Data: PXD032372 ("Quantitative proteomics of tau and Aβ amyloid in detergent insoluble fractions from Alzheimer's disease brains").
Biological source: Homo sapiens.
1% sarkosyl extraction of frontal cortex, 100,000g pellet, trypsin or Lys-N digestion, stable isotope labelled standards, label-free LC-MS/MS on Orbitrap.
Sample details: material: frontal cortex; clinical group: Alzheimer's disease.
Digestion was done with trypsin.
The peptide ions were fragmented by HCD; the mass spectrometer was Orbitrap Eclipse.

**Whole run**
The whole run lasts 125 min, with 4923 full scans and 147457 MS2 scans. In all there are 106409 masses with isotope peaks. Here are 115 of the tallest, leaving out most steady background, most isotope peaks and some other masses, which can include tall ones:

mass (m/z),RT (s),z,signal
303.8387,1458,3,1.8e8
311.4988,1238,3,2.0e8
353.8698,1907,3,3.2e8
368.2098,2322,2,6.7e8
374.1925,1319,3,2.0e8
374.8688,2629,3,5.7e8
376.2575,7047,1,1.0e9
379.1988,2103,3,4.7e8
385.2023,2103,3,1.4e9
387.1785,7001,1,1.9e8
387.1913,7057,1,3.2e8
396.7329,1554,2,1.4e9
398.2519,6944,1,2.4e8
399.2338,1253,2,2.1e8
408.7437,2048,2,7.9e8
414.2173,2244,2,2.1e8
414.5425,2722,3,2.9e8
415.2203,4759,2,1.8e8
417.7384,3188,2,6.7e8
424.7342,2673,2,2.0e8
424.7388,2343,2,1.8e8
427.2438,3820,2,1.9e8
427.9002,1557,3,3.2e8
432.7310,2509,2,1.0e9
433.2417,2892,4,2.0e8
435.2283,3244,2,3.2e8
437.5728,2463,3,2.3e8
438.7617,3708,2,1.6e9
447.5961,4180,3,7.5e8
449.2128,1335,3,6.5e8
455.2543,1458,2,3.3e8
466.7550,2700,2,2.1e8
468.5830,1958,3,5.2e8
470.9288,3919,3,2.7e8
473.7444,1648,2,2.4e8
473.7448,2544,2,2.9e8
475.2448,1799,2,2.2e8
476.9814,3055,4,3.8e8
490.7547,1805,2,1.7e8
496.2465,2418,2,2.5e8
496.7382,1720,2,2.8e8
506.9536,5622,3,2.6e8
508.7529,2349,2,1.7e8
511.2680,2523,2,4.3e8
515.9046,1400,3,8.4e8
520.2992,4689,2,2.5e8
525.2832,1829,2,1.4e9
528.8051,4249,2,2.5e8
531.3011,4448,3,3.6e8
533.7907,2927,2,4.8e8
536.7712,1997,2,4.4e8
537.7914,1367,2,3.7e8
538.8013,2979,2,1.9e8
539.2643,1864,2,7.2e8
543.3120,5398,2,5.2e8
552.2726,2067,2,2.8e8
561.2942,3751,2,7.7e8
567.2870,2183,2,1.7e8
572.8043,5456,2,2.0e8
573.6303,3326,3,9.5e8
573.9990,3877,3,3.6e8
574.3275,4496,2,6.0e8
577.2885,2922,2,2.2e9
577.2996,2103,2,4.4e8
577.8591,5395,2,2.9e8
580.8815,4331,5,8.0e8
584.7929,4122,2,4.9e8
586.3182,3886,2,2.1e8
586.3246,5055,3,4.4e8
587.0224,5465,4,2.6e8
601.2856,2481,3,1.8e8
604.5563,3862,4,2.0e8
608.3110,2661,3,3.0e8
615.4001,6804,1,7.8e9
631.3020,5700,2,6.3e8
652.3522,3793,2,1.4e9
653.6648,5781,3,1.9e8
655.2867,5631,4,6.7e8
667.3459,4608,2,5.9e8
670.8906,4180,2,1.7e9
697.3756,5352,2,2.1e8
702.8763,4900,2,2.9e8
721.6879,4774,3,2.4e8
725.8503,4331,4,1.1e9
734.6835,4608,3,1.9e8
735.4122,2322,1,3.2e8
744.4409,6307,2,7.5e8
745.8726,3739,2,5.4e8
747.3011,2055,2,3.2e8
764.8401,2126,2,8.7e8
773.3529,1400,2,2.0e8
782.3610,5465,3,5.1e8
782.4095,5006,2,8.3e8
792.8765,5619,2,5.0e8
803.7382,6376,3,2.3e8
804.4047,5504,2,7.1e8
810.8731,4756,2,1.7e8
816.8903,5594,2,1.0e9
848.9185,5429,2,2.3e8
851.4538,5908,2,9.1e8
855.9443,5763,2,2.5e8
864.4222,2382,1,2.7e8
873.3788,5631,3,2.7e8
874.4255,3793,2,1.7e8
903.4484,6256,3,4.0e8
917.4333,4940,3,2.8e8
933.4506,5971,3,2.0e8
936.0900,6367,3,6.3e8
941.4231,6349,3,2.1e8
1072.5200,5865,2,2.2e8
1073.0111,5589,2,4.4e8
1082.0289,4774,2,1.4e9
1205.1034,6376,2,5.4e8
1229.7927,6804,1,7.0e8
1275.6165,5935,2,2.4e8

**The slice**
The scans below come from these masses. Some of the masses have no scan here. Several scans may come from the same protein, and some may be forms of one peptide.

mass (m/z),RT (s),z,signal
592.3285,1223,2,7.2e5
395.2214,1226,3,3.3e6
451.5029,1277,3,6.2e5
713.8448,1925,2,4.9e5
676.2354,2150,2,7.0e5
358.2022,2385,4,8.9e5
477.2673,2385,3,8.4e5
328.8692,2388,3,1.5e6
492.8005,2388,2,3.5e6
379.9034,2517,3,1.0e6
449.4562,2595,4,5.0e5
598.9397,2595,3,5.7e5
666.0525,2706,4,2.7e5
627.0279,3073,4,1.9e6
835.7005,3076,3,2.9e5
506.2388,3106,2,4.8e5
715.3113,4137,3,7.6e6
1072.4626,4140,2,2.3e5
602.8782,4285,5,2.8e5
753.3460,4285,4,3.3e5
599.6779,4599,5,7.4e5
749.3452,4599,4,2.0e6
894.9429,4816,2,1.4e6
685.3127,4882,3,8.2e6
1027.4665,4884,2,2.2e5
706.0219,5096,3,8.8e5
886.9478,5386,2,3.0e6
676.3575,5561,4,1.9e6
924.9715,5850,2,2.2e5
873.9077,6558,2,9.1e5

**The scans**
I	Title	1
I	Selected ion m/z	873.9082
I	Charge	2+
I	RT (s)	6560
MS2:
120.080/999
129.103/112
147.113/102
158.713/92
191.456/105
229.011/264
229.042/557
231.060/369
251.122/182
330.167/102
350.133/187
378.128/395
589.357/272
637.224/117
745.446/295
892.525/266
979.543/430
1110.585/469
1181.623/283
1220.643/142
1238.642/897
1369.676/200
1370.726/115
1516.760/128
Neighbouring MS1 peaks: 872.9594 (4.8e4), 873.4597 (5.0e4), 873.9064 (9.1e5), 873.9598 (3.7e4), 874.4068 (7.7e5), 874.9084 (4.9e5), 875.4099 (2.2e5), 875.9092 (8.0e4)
Hits:
  N[+0.9840]DFMGAMSFGVSELLK: 95%
Peak assignments: imm(F) 120.080, y_12 1238.642, y_10 1110.585, y_9 979.543, b_3 378.128, b_2 231.060, y_7 745.446, y_11 1181.623, y_5 589.357, y_8 892.525, y_13 1369.676, a_3 350.133, y_12-H2O 1220.643, y_14 1516.760, b_6 637.224, y_1-H2O 129.103, internal SEL 330.167, y_1 147.113

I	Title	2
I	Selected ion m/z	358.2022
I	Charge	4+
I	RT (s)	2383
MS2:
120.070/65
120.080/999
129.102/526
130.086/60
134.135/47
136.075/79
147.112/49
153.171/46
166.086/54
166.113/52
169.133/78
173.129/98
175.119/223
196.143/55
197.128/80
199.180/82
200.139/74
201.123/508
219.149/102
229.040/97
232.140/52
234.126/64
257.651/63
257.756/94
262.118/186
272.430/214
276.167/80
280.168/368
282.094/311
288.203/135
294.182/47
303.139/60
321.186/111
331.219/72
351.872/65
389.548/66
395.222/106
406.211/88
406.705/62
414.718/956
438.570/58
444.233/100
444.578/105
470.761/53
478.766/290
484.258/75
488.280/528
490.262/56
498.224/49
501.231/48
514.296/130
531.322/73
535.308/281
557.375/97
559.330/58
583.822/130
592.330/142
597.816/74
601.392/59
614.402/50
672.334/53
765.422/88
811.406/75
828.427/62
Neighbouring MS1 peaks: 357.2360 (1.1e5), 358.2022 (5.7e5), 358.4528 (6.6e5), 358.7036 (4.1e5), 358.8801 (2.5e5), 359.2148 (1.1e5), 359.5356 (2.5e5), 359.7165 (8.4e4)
Hits:
  VFNLKPGDVERR: 99%
Peak assignments: imm(F) 120.080, y_7++ 414.718, y_4++ 280.168, y_8++ 478.766, y_9++ 535.308, y_1 175.119, internal FN 262.118, y_10++ 592.330, y_10-NH3++ 583.822, y_10+++ 395.222, a_2 219.149, y_7-NH3 811.406, y_2 331.219, y_7 828.427, y_4 559.330, y_2++ 166.113

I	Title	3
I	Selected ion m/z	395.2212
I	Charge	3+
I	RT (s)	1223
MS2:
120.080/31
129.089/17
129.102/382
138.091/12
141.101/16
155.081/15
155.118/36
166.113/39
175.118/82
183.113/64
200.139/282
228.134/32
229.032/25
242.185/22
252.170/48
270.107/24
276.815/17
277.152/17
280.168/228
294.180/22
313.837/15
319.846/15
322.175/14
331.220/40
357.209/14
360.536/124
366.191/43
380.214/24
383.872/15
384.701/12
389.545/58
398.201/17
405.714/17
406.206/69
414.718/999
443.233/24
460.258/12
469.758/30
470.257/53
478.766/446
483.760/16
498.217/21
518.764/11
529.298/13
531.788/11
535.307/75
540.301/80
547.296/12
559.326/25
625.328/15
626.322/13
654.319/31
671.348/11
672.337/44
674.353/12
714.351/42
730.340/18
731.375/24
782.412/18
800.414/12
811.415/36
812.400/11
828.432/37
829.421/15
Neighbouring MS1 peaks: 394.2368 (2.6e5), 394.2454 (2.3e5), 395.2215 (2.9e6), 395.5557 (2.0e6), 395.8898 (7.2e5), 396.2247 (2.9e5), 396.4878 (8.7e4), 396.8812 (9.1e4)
Compared with scan 2, this peptide measures about 246.14 Da lighter. The peaks in common include that scan's y_2, y_2++, y_4, y_4++, y_7, y_7++, y_8++ and y_9++.
Hits:
  NLKPGDVERR: 99%
Peak assignments: y_7++ 414.718, y_8++ 478.766, a_2 200.139, y_4++ 280.168, y_1 175.118, y_9++ 535.307, y_7-NH3++ 406.206, p-NH3+++ 389.545, y_8-NH3++ 470.257, y_6++ 366.191, y_6-NH3 714.351, y_2 331.220, y_2++ 166.113, y_7 828.432, b_2 228.134, internal PGDVER 654.319, y_8-H2O++ 469.758, y_4 559.326, y_6 731.375, internal PGD 270.107, y_3-NH3 443.233, internal LK 242.185, internal PGDVE 498.217, y_7+++ iso1 277.152, y_7+++ 276.815, y_7-H2O++ 405.714, internal KPGD 398.201, internal PG 155.081, b_6 625.328, y_9+++ 357.209, y_5 674.353, y_3 460.258

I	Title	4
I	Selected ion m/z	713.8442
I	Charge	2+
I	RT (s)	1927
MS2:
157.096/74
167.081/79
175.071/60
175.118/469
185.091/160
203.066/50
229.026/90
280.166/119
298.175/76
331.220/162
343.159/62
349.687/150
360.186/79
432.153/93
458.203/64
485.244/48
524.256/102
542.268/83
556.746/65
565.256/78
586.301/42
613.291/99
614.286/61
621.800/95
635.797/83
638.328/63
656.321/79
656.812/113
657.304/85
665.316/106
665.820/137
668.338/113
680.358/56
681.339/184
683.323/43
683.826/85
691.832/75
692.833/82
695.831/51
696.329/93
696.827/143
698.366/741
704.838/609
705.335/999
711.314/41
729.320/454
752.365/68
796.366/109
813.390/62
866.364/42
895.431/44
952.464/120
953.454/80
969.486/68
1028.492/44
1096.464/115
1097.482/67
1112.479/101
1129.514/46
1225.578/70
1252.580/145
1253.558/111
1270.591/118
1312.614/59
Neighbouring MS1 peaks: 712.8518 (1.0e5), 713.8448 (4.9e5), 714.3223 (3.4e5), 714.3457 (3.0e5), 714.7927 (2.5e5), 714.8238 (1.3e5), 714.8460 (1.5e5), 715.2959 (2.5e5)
Hits:
  PSLC[+57.0215]GVDHTERR: 99%
Peak assignments: p-NH3++ 705.335, y_5 698.366, p-H2O++ 704.838, y_1 175.118, b_7 729.320, y_5-NH3 681.339, y_2 331.220, b_2 185.091, b_11 1252.580, y_11++ iso1 665.820, y_8-NH3 952.464, b_3-H2O 280.166, b_10 1096.464, y_11-NH3++ 656.812, y_6-NH3 796.366, y_11++ 665.316, internal HTER 524.256, y_9-NH3 1112.479, y_10-NH3++ 613.291, y_10++ 621.800, internal C[+57.0215]GVD 432.153, b_2-H2O 167.081, y_9++ 565.256, b_3 298.175, a_2 157.096, y_10-NH3 1225.578, y_8 969.486, y_9-NH3++ 556.746, b_4 458.203, y_6 813.390, b_6 614.286, y_11-NH3 1312.614, y_5-H2O 680.358, y_8++ 485.244, y_9 1129.514, y_7-NH3 895.431, a_6 586.301, b_7-H2O 711.314

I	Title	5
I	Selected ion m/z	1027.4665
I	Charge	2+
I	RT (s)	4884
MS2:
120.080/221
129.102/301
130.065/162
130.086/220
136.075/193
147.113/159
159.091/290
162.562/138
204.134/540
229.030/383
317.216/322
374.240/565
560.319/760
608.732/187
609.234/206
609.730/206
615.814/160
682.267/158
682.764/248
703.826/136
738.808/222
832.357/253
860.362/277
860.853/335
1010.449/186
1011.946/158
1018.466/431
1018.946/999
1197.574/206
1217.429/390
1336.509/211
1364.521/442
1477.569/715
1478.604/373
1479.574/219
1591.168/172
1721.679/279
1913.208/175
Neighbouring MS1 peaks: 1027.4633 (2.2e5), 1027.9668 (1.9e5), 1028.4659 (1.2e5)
Hits:
  QPTFC[+57.0215]SHC[+57.0215]TDFIWGIGK: 90%
Peak assignments: p-NH3++ 1018.946, y_5 560.319, y_4 374.240, y_2 204.134, p-H2O++ 1018.466, b_10-NH3 1217.429, b_14-NH3++ 860.853, y_3 317.216, y_1-H2O 129.102, imm(W) 159.091, b_14-H2O++ 860.362, b_11-H2O++ iso1 682.764, b_12-H2O++ 738.808, imm(F) 120.080, y_1-NH3 130.086, b_10-H2O++ iso1 609.234, b_10-H2O++ 608.732, y_1 147.113, b_11-H2O++ 682.267

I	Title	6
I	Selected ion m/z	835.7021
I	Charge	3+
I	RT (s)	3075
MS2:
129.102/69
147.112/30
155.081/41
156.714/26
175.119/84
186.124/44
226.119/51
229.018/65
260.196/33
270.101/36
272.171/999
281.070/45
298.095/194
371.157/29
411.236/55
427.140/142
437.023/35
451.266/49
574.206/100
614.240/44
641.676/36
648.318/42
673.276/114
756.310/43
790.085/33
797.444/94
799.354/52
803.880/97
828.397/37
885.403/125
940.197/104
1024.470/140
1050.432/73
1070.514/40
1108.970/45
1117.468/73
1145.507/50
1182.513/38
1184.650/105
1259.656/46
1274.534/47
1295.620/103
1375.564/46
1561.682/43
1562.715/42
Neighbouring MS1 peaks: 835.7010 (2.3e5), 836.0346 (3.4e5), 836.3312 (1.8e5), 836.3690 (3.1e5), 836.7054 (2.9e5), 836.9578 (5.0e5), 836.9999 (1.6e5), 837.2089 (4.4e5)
Hits:
  C[+57.0215]HEFVTFEC[+57.0215]PGAGKGPQTDDPR: 99%
Peak assignments: y_2 272.171, b_2 298.095, b_3 427.140, y_8 885.403, b_5 673.276, y_13 1295.620, b_4 574.206, y_1 175.119, b_20++ 1117.468, b_8 1050.432, internal KGPQ 411.236, internal PQ 226.119, internal GK 186.124, b_6-H2O 756.310, y_13++ 648.318, internal PG 155.081, y_10 1070.514, a_2 270.101

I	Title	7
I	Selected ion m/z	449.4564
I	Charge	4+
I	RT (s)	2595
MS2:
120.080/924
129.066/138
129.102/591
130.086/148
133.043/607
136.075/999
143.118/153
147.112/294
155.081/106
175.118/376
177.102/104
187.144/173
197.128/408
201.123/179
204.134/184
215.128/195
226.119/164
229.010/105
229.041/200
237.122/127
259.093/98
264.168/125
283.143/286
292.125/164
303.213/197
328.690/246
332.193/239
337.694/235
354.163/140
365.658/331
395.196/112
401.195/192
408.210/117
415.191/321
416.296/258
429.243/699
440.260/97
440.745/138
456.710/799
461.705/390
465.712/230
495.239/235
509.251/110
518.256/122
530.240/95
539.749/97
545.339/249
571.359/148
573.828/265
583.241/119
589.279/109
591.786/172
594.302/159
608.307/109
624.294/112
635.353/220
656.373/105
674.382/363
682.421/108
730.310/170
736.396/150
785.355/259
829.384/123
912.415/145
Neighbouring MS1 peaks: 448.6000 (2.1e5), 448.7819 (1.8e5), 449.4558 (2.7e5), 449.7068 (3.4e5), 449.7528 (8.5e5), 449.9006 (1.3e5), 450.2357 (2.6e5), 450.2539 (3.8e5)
Hits:
  RC[+57.0215]HEFVTFEC[+57.0215]PGAGK: 99%
Peak assignments: imm(F) 120.080, b_7-H2O++ 456.710, y_5 429.243, imm(C(cam)) 133.043, y_1-H2O 129.102, b_5++ 365.658, b_6++ 415.191, y_1 147.112, internal PGAG 283.143, y_4 332.193, b_7++ 465.712, y_5++ 215.128, y_2 204.134, b_5 730.310, internal PGA 226.119, b_4++ 292.125, y_1-NH3 130.086, b_7-H2O 912.415, b_6 829.384, b_4 583.241, y_6 589.279, b_8-H2O++ 530.240

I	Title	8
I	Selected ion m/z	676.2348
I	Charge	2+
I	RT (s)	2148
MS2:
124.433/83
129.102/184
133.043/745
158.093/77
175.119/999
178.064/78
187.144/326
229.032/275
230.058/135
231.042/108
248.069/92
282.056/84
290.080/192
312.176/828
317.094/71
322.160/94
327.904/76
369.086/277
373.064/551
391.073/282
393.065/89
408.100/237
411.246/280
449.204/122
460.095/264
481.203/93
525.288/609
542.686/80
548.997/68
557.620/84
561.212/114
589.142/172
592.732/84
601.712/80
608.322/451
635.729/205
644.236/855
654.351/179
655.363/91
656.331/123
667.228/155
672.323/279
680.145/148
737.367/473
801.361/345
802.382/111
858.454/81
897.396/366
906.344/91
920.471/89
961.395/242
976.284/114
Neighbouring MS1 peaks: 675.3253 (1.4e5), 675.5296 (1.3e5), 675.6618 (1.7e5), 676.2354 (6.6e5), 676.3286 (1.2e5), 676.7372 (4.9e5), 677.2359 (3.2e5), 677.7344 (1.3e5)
Hits:
  C[+39.9949]SC[+57.0215]C[+57.0215]EM[+15.9949]NVHR: 75%
  something else: 25%
Peak assignments: y_1 175.119, p-CH4SO++ 644.236, y_2 312.176, imm(C(cam)) 133.043, y_4 525.288, b_3-H2O 373.064, y_6-CH4SO 737.367, y_5-CH4SO 608.322, y_7-CH4SO 897.396, y_6 801.361, b_3 391.073, y_3 411.246, y_5 672.323, y_7 961.395, internal SC[+57.0215]C[+57.0215] 408.100, internal C[+57.0215]E 290.080, p-H2O++ 667.228, b_5 680.145, internal SC[+57.0215]-H2O 230.058, y_7-CH4SO++ 449.204, y_8++ 561.212, b_2 231.042, y_7++ 481.203, internal SC[+57.0215] 248.069, y_1-NH3 158.093

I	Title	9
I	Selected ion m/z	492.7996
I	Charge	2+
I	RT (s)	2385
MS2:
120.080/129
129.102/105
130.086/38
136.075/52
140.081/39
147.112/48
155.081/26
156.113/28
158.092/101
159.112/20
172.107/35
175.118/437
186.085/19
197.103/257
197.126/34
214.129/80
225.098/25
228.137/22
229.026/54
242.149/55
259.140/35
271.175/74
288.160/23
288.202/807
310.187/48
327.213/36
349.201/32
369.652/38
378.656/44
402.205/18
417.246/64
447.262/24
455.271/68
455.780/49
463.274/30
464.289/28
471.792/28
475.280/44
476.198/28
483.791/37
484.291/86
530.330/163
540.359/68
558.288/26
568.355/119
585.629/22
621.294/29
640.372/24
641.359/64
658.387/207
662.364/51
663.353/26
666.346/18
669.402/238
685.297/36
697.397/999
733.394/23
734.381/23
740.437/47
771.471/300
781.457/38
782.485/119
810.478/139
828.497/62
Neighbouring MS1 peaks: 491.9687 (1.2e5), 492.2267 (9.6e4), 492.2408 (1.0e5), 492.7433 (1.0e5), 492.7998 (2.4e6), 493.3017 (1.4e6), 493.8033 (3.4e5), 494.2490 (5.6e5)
Hits:
  GRLQLEIR: 99%
Peak assignments: b_6 697.397, y_2 288.202, y_1 175.118, y_6 771.471, b_2-NH3 197.103, a_6 669.402, y_5 658.387, y_4 530.330, b_7 810.478, b_5 568.355, a_7 782.485, y_1-NH3 158.092, p-NH3++ 484.291, b_2 214.129, y_2-NH3 271.175, b_4 455.271, a_5 540.359, y_3 417.246, y_5-NH3 641.359, internal LQ 242.149, y_7-NH3++ 455.780, b_3-NH3 310.187, p-H2O++ 483.791, b_3 327.213, b_6++ 349.201, y_7++ 464.289, y_5-H2O 640.372, b_4++ 228.137

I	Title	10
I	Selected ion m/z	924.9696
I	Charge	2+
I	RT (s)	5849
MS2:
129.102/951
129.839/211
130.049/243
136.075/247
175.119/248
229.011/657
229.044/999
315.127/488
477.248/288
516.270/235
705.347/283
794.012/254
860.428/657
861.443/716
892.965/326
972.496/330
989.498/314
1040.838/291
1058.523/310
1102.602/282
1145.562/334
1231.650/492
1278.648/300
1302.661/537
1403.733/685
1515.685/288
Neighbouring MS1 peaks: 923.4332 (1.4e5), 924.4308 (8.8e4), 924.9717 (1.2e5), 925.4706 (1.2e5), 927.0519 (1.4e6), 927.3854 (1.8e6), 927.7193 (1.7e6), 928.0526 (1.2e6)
Hits:
  SGSTITAEIQGVIDAC[+57.0215]VK: 90%
Peak assignments: y_1-H2O 129.102, y_8 861.443, y_13 1403.733, b_9 860.428, y_12 1302.661, y_11 1231.650, b_4-H2O 315.127, y_9-NH3 972.496, y_9 989.498, y_4 477.248, y_6 705.347, y_10 1102.602

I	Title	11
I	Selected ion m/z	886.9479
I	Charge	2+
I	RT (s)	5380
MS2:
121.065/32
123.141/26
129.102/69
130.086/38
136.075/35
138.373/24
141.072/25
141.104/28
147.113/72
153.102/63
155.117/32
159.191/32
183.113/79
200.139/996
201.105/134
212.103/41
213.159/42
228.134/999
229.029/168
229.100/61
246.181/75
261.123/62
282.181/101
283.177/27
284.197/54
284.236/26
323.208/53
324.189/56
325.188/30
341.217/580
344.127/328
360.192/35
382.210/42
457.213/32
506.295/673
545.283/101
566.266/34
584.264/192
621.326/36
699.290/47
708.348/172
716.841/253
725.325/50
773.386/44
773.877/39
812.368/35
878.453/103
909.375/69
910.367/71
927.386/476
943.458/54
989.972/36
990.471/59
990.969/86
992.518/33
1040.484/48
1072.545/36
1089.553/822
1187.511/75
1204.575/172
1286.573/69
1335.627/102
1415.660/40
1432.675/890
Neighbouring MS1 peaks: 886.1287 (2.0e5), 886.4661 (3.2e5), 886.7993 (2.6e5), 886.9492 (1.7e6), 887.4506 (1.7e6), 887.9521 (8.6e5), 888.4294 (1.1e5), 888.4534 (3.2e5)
Hits:
  NLIPMDPNGLSDPYVK: 99%
Peak assignments: b_2 228.134, a_2 200.139, y_13 1432.675, y_10 1089.553, y_4 506.295, b_3 341.217, internal PMD 344.127, y_13++ 716.841, internal PNGLSD 584.264, y_11 1204.575, y_6 708.348, internal PM-CO 201.105, y_8 878.453, y_12 1335.627, y_10++ 545.283, y_2 246.181, y_1 147.113, y_1-H2O 129.102, internal PY 261.123, internal PM 229.100, b_3-NH3 324.189, b_3-H2O 323.208, y_14++ 773.386, internal PNGL 382.210, internal PN 212.103, y_13-NH3 1415.660, y_1-NH3 130.086, y_5 621.326, y_10-NH3 1072.545, internal PYV 360.192, imm(Y) 136.075, y_9 992.518, internal IPMD 457.213

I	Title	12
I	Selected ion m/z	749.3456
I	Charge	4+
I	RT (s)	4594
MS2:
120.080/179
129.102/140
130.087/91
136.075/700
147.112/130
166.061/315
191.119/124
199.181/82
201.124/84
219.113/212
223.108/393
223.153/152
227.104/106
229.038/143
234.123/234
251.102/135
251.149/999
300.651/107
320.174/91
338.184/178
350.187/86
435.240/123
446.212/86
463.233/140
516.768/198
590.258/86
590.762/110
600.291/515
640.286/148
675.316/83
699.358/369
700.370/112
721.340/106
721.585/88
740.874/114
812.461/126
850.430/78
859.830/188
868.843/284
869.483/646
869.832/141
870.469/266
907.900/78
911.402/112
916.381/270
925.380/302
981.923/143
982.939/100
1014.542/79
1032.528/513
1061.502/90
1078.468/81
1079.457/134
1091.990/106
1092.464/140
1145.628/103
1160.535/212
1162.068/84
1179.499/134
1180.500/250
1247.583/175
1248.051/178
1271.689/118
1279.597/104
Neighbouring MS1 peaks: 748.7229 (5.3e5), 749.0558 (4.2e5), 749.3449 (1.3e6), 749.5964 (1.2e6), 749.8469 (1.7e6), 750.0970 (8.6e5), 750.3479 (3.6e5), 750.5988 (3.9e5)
Hits:
  LHSYSSPTFC[+57.0215]DHC[+57.0215]GSLLYGLVHQGMK: 99%
Peak assignments: b_2 251.149, imm(Y) 136.075, y_8 869.483, y_5 600.291, y_9 1032.528, internal SY-CO 223.108, y_6 699.358, b_16++ 925.380, b_15++ 868.843, b_16-H2O++ 916.381, b_10 1180.500, y_20++ 1160.535, y_9++ 516.768, b_15-H2O++ 859.830, imm(F) 120.080, b_3 338.184, y_22++ 1247.583, a_2 223.153, b_17++ 981.923, y_4 463.233, y_1-H2O 129.102, internal SY 251.102, y_1 147.112, y_8++ 435.240, b_10++ 590.762, y_5++ 300.651, b_19++ 1091.990, y_10 1145.628, y_1-NH3 130.087, b_3-H2O 320.174, y_18++ 1061.502, y_4-NH3 446.212, y_6++ 350.187, internal SL 201.124, b_6 675.316, y_15++ 850.430

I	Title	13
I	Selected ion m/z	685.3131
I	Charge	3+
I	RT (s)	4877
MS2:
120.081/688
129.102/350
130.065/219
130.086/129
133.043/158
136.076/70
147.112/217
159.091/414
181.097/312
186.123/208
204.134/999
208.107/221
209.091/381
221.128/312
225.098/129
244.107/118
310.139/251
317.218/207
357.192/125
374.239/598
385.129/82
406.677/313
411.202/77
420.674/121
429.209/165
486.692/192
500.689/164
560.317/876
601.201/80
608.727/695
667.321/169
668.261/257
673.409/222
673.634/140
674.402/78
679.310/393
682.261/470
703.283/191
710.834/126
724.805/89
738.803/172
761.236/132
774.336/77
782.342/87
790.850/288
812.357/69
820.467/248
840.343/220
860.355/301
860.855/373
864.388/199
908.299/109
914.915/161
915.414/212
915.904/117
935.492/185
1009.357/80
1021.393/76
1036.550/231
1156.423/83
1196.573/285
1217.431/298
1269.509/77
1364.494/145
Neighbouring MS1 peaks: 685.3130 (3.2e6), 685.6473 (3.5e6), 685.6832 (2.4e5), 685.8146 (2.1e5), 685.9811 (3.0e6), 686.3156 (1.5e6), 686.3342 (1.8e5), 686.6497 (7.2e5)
The same neutral mass as scan 5, in a different charge state and at about the same time. Shared peaks include that scan's y_1, y_2, y_3, y_4 and y_5.
Hits:
  QPTFC[+57.0215]SHC[+57.0215]TDFIWGIGK: 99%
Peak assignments: y_2 204.134, y_5 560.317, b_10-H2O++ 608.727, imm(F) 120.081, y_4 374.239, b_11-H2O++ 682.261, imm(W) 159.091, p-H2O+++ 679.310, b_2-NH3 209.091, b_14-NH3++ 860.855, y_1-H2O 129.102, b_14-H2O++ 860.355, b_10-NH3 1217.431, y_13++ 790.850, y_10 1196.573, b_3-NH3 310.139, y_7 820.467, y_9 1036.550, y_6 673.409, b_2-H2O 208.107, b_7-H2O 840.343, y_1 147.112, y_15++ iso1 915.414, y_2-H2O 186.123, y_3 317.218, y_14++ 864.388, b_6-H2O 703.283, y_8 935.492, b_12-H2O++ 738.803, y_11++ 667.321, b_8-H2O++ 500.689, y_15++ 914.915, imm(C(cam)) 133.043, b_11-NH3 1364.494, y_1-NH3 130.086, internal SH 225.098, y_12++ 710.834, internal IWG 357.192, b_7-H2O++ 420.674, internal WG 244.107, y_13-NH3++ 782.342, internal C[+57.0215]SH 385.129

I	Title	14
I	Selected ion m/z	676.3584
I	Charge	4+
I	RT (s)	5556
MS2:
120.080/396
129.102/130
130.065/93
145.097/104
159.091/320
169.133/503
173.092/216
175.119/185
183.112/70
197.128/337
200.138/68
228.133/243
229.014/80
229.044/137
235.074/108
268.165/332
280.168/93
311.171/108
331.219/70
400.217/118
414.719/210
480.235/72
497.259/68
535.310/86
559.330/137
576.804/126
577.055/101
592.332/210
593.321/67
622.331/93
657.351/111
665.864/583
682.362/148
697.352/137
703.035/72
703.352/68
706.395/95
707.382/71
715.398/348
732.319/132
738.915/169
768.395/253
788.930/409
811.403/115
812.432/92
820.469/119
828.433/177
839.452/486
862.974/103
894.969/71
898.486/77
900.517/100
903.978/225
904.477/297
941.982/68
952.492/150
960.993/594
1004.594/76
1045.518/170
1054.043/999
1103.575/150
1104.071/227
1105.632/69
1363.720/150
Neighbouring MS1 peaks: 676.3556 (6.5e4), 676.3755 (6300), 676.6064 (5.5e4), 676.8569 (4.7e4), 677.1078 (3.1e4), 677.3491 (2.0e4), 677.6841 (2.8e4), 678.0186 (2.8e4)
Against scan 2, this peptide measures about 1272.62 Da heavier. Shared peaks include scan 2's y_1, y_2, y_4, y_4++, y_7, y_7++, y_9++ and y_10++.
Hits:
  ATLNPVWNETFVFNLKPGDVERR: 99%
Peak assignments: y_17++ 1054.043, y_16++ 960.993, y_11++ 665.864, internal PV-CO 169.133, y_14++ 839.452, y_13++ 788.930, imm(F) 120.080, y_12++ 715.398, internal PV 197.128, b_3-H2O 268.165, imm(W) 159.091, y_15++ iso1 904.477, y_19+++ 768.395, internal LN 228.133, y_18++ iso1 1104.071, y_15++ 903.978, b_2 173.092, y_7++ 414.719, y_10++ 592.332, y_1 175.119, y_7 828.433, y_17-NH3++ 1045.518, y_16-NH3++ 952.492, y_18++ 1103.575, y_4 559.330, b_4 400.217, y_7-NH3 811.403, y_11-NH3++ 657.351, internal NPV 311.171, a_2 145.097, y_12-H2O++ 706.395, y_4++ 280.168, y_9++ 535.310, y_17+++ 703.035, y_15-H2O++ 894.969, y_2 331.219, internal LN-CO 200.138

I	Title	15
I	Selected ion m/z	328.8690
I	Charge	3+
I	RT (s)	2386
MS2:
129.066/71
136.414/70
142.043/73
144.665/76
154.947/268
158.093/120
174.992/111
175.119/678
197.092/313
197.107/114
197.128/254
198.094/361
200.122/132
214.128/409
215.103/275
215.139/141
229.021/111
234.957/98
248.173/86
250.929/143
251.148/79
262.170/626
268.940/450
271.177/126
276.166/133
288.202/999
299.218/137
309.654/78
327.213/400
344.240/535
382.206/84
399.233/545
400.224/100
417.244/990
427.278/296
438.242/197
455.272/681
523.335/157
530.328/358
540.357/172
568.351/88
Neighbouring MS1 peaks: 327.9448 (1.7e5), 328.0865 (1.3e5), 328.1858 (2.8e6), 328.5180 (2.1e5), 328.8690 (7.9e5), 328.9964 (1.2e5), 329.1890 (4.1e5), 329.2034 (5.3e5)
Same neutral mass as scan 9, in a different charge state and at about the same time. The peaks in common include scan 9's b_2, b_3, b_4, b_5, y_1, y_2, y_3 and y_4.
Hits:
  GRLQLEIR: 99%
Peak assignments: y_2 288.202, y_3 417.244, b_4 455.272, y_1 175.119, y_3-H2O 399.233, b_2 214.128, b_3 327.213, y_4 530.328, a_4 427.278, b_4-NH3 438.242, a_5 540.357, a_3 299.218, b_5-NH3++ 276.166, y_3-H2O++ 200.122, y_2-NH3 271.177, y_1-NH3 158.093, b_5 568.351

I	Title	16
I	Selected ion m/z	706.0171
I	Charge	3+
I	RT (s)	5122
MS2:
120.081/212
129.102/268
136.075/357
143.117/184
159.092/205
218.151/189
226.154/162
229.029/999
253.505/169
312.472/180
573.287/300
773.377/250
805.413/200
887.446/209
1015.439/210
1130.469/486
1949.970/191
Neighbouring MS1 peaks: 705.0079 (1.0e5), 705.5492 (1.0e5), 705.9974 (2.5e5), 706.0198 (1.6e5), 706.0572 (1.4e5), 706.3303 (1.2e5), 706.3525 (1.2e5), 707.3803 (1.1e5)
Hits: not identified

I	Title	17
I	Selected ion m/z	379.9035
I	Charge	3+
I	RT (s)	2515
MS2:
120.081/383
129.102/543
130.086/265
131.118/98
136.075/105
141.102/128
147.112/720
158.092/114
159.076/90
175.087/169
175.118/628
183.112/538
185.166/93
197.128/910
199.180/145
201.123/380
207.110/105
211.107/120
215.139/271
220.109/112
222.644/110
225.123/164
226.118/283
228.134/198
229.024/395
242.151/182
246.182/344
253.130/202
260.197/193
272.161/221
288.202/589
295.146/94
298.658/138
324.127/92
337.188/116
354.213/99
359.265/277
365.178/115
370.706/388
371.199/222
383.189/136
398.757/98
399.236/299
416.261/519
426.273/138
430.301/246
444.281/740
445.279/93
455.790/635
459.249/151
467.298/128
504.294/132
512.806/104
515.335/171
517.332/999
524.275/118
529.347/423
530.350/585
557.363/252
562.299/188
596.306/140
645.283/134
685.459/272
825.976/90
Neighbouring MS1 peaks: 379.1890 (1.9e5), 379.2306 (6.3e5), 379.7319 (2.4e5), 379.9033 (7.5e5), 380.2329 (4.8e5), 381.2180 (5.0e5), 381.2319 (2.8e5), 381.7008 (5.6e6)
Hits:
  INPQKLPSLK: 99%
Peak assignments: y_4 444.281, y_1 147.112, y_8++ 455.790, y_1-H2O 129.102, y_6 685.459, y_1-NH3 130.086, y_5 557.363, b_2 228.134, y_2 260.197, y_4-H2O 426.273, y_9-NH3++ 504.294, internal PQKL 467.298, b_2-NH3 211.107, y_4++ 222.644, y_9++ 512.806, internal PQK 354.213

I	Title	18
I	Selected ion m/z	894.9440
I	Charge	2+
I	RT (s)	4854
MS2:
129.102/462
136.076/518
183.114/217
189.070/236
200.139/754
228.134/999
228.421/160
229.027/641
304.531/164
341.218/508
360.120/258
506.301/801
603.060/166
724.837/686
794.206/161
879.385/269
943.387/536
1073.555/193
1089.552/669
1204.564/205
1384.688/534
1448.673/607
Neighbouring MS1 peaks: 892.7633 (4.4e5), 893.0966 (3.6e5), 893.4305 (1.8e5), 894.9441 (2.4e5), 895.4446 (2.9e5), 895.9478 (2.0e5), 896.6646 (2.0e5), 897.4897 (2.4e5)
Relative to scan 11, this peptide measures about 15.99 Da heavier. The peaks in common include scan 11's b_2, b_3, y_4, y_10 and y_11. Moved by the same mass, divided by the ion's charge: scan 11's y_13 to 1448.673, y_13++ to 724.837.
Hits:
  NLIPM[+15.9949]DPNGLSDPYVK: 90%
Peak assignments: b_2 228.134, y_4 506.301, a_2 200.139, y_13++ 724.837, y_10 1089.552, y_13 1448.673, imm(Y) 136.076, b_3 341.218, y_1-H2O 129.102, internal PM[+15.9949]D 360.120, y_11 1204.564

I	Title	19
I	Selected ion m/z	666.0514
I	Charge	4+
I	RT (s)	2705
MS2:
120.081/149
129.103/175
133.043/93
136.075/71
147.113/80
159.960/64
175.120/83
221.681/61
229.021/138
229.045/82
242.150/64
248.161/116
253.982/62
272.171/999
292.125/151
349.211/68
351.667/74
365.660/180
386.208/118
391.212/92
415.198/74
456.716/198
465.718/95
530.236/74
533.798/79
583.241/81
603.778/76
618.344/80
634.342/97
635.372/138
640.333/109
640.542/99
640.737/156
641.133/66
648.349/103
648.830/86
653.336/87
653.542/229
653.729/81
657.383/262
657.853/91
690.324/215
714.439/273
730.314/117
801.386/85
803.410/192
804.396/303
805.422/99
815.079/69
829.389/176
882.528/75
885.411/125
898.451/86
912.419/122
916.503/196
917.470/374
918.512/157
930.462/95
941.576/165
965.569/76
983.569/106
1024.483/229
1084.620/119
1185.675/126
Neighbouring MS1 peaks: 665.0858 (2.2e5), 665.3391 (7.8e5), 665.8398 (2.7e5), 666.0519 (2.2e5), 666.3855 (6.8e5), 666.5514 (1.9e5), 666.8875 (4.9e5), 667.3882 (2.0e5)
Against scan 6, this peptide measures about 156.09 Da heavier. Shared peaks include scan 6's y_1, y_2 and y_8. Moved by the same mass: scan 6's b_3 to 583.241 (b_4 here), b_4 to 730.314 (b_5 here).
Hits:
  RC[+57.0215]HEFVTFEC[+57.0215]PGAGKGPQTDDPR: 90%
Peak assignments: y_2 272.171, b_7-H2O++ 456.716, b_5++ 365.660, b_6 829.389, b_4++ 292.125, imm(F) 120.081, y_8 885.411, b_7-H2O 912.419, b_5 730.314, b_7++ 465.718, imm(C(cam)) 133.043, a_6 801.386, y_1 175.120, b_4 583.241, b_9++ 603.778, b_6++ 415.198
Likely co-fragmented peptide: FSRPLLPATTTK (2+, m/z 666.39): y_1 147.113, y_2 248.161, y_3 349.211, b_3 391.212, b_6 714.439, b_8 882.528, y_9 941.576, b_9 983.569, b_10 1084.620, b_11 1185.675

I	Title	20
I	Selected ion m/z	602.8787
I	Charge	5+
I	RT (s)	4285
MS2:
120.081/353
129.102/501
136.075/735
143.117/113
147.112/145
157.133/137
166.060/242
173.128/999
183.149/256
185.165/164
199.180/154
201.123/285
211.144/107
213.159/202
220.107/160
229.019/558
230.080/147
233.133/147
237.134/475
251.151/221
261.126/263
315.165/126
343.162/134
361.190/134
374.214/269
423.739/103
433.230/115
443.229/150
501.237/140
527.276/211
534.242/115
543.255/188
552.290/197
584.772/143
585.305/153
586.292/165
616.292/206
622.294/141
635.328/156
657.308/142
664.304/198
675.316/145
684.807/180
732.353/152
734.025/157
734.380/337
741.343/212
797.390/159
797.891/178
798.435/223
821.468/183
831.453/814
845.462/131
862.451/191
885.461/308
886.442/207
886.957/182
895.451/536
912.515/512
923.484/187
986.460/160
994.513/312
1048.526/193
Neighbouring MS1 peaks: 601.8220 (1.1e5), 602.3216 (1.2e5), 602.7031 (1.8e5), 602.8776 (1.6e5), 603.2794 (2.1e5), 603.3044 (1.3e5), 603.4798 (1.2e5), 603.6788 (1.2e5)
Compared with scan 12, this peptide measures about 16.00 Da heavier. The peaks in common include scan 12's b_2, b_6 and y_1. Moved by the same mass: scan 12's y_5 to 616.292, y_9 to 1048.526.
Hits:
  LHSYSSPTFC[+57.0215]DHC[+57.0215]GSLLYGLVHQGM[+15.9949]K: 90%
Peak assignments: imm(Y) 136.075, y_1-H2O 129.102, imm(F) 120.081, y_8 885.461, b_2 251.151, y_5 616.292, y_17+++ 664.304, y_5-CH4SO 552.290, y_9 1048.526, y_8-CH4SO 821.468, y_8++ 443.229, b_6 675.316, y_1 147.112, b_6-H2O 657.308, b_4 501.237

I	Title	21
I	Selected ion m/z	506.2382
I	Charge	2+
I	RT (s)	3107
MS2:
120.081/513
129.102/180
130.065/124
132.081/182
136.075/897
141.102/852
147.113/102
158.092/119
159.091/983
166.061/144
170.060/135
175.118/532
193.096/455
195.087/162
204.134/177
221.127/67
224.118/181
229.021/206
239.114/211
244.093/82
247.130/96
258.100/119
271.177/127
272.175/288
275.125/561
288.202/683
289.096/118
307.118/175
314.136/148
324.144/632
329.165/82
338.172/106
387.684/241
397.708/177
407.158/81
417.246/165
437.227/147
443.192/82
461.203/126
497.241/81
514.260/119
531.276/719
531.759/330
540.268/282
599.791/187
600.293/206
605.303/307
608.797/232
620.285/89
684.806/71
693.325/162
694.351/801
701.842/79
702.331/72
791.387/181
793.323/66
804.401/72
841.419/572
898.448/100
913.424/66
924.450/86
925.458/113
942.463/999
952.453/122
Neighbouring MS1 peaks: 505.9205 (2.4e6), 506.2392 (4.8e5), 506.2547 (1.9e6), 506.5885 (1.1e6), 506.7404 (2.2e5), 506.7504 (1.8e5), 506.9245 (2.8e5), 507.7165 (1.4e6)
Hits: none found

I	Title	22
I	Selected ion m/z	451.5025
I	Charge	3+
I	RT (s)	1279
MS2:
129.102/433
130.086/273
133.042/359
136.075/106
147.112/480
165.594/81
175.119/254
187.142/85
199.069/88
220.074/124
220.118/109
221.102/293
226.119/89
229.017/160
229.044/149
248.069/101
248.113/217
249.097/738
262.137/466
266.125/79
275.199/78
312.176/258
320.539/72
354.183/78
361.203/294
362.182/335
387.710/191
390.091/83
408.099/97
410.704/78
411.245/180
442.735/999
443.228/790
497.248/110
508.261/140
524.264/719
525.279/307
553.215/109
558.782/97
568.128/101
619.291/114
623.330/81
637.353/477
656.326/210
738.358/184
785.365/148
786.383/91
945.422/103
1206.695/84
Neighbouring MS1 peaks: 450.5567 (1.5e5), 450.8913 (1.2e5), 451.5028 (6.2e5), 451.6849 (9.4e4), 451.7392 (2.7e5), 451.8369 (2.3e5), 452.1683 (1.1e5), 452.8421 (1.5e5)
Hits:
  C[+57.0215]SC[+57.0215]C[+57.0215]EMNVHR: 99%
Peak assignments: a_1 133.042, y_4 525.279, y_2 312.176, y_1 175.119, y_5 656.326, y_3 411.245, y_6 785.365, y_4-NH3 508.261, a_2 220.074, y_8++ 553.215, b_2 248.069, b_4 568.128, b_3 408.099, b_3-H2O 390.091

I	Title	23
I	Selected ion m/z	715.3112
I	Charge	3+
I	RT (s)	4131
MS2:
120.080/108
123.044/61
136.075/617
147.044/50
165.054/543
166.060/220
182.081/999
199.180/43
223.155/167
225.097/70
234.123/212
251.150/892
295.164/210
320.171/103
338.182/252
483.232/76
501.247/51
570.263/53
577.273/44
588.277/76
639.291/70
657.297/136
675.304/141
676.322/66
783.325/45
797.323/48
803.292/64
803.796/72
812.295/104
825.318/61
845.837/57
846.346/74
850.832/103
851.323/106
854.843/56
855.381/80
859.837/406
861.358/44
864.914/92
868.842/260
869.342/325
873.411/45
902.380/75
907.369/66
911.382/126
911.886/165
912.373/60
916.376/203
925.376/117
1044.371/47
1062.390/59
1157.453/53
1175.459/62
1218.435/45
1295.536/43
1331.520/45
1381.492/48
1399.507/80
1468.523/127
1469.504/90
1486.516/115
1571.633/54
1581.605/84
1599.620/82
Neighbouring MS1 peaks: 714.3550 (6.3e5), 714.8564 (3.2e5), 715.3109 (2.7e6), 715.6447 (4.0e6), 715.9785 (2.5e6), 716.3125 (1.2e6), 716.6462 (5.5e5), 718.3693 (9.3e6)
Relative to scan 12, this peptide measures about 850.44 Da lighter. Recurring here: scan 12's b_2, b_3, b_6, b_15++ and b_16++. Moved by the same mass: that scan's y_9 to 182.081 (y_1 here).
Hits:
  LHSYSSPTFC[+57.0215]DHC[+57.0215]GSLLY: 99%
Peak assignments: y_1 182.081, b_2 251.150, imm(Y) 136.075, b_15-H2O++ 859.837, b_15++ iso1 869.342, b_15++ 868.842, b_3 338.182, y_2 295.164, b_16-H2O++ 916.376, a_2 223.155, b_6 675.304, b_6-H2O 657.297, b_16++ 925.376, imm(F) 120.080, b_3-H2O 320.171, b_4-H2O 483.232, b_5 588.277, internal HS 225.097, b_14++ 825.318, b_5-H2O 570.263, b_4 501.247, b_8 873.411, b_11 1295.536

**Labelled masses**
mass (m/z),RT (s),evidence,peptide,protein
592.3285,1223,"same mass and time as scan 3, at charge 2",NLKPGDVERR,PRKCG
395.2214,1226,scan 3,NLKPGDVERR,PRKCG
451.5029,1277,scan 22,C[+57.0215]SC[+57.0215]C[+57.0215]EMNVHR,PRKCG
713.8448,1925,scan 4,PSLC[+57.0215]GVDHTERR,PRKCG
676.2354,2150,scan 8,C[+39.9949]SC[+57.0215]C[+57.0215]EM[+15.9949]NVHR (uncertain),"PRKCG, if the peptide is right"
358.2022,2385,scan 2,VFNLKPGDVERR,PRKCG
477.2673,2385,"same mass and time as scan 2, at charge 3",VFNLKPGDVERR,PRKCG
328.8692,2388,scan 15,GRLQLEIR,PRKCG
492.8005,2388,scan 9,GRLQLEIR,PRKCG
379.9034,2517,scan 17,INPQKLPSLK,AP3M2
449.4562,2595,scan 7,RC[+57.0215]HEFVTFEC[+57.0215]PGAGK,PRKCG
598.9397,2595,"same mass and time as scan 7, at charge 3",RC[+57.0215]HEFVTFEC[+57.0215]PGAGK,PRKCG
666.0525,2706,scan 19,RC[+57.0215]HEFVTFEC[+57.0215]PGAGKGPQTDDPR,PRKCG
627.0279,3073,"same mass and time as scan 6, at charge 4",C[+57.0215]HEFVTFEC[+57.0215]PGAGKGPQTDDPR,PRKCG
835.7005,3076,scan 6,C[+57.0215]HEFVTFEC[+57.0215]PGAGKGPQTDDPR,PRKCG
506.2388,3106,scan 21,no label,-
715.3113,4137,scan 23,LHSYSSPTFC[+57.0215]DHC[+57.0215]GSLLY,PRKCG
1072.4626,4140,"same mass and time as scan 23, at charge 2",LHSYSSPTFC[+57.0215]DHC[+57.0215]GSLLY,PRKCG
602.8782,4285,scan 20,LHSYSSPTFC[+57.0215]DHC[+57.0215]GSLLYGLVHQGM[+15.9949]K,PRKCG
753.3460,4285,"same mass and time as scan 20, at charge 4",LHSYSSPTFC[+57.0215]DHC[+57.0215]GSLLYGLVHQGM[+15.9949]K,PRKCG
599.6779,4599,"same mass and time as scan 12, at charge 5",LHSYSSPTFC[+57.0215]DHC[+57.0215]GSLLYGLVHQGMK,PRKCG
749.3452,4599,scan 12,LHSYSSPTFC[+57.0215]DHC[+57.0215]GSLLYGLVHQGMK,PRKCG
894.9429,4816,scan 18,NLIPM[+15.9949]DPNGLSDPYVK,PRKCG (or a close relative)
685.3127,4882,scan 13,QPTFC[+57.0215]SHC[+57.0215]TDFIWGIGK,PRKCG
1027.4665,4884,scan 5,QPTFC[+57.0215]SHC[+57.0215]TDFIWGIGK,PRKCG
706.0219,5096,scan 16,no label,-
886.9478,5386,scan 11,NLIPMDPNGLSDPYVK,PRKCG (or a close relative)
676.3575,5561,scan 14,ATLNPVWNETFVFNLKPGDVERR,PRKCG
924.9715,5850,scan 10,SGSTITAEIQGVIDAC[+57.0215]VK,AP3M2
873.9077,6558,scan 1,N[+0.9840]DFMGAMSFGVSELLK,PRKCG

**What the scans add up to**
- Scans 1, 2, 3, 4, 5, 6, 7, 9, 11, 12, 13, 14, 15, 18, 19, 20, 22 and 23: 14 peptides of Protein kinase C gamma type (PRKCG, P05129). These scans cover residues 45-61, 76-98, 105-140, 147-166, 182-197, 217-239 and 253-268 of its 697 residues. 1 of the peptides could also come from a close relative. Scan 8 may belong here too.
- Scans 10 and 17: 2 peptides of AP-3 complex subunit mu-2 (AP3M2, P53677). These scans cover residues 194-211 and 346-355 of its 418 residues.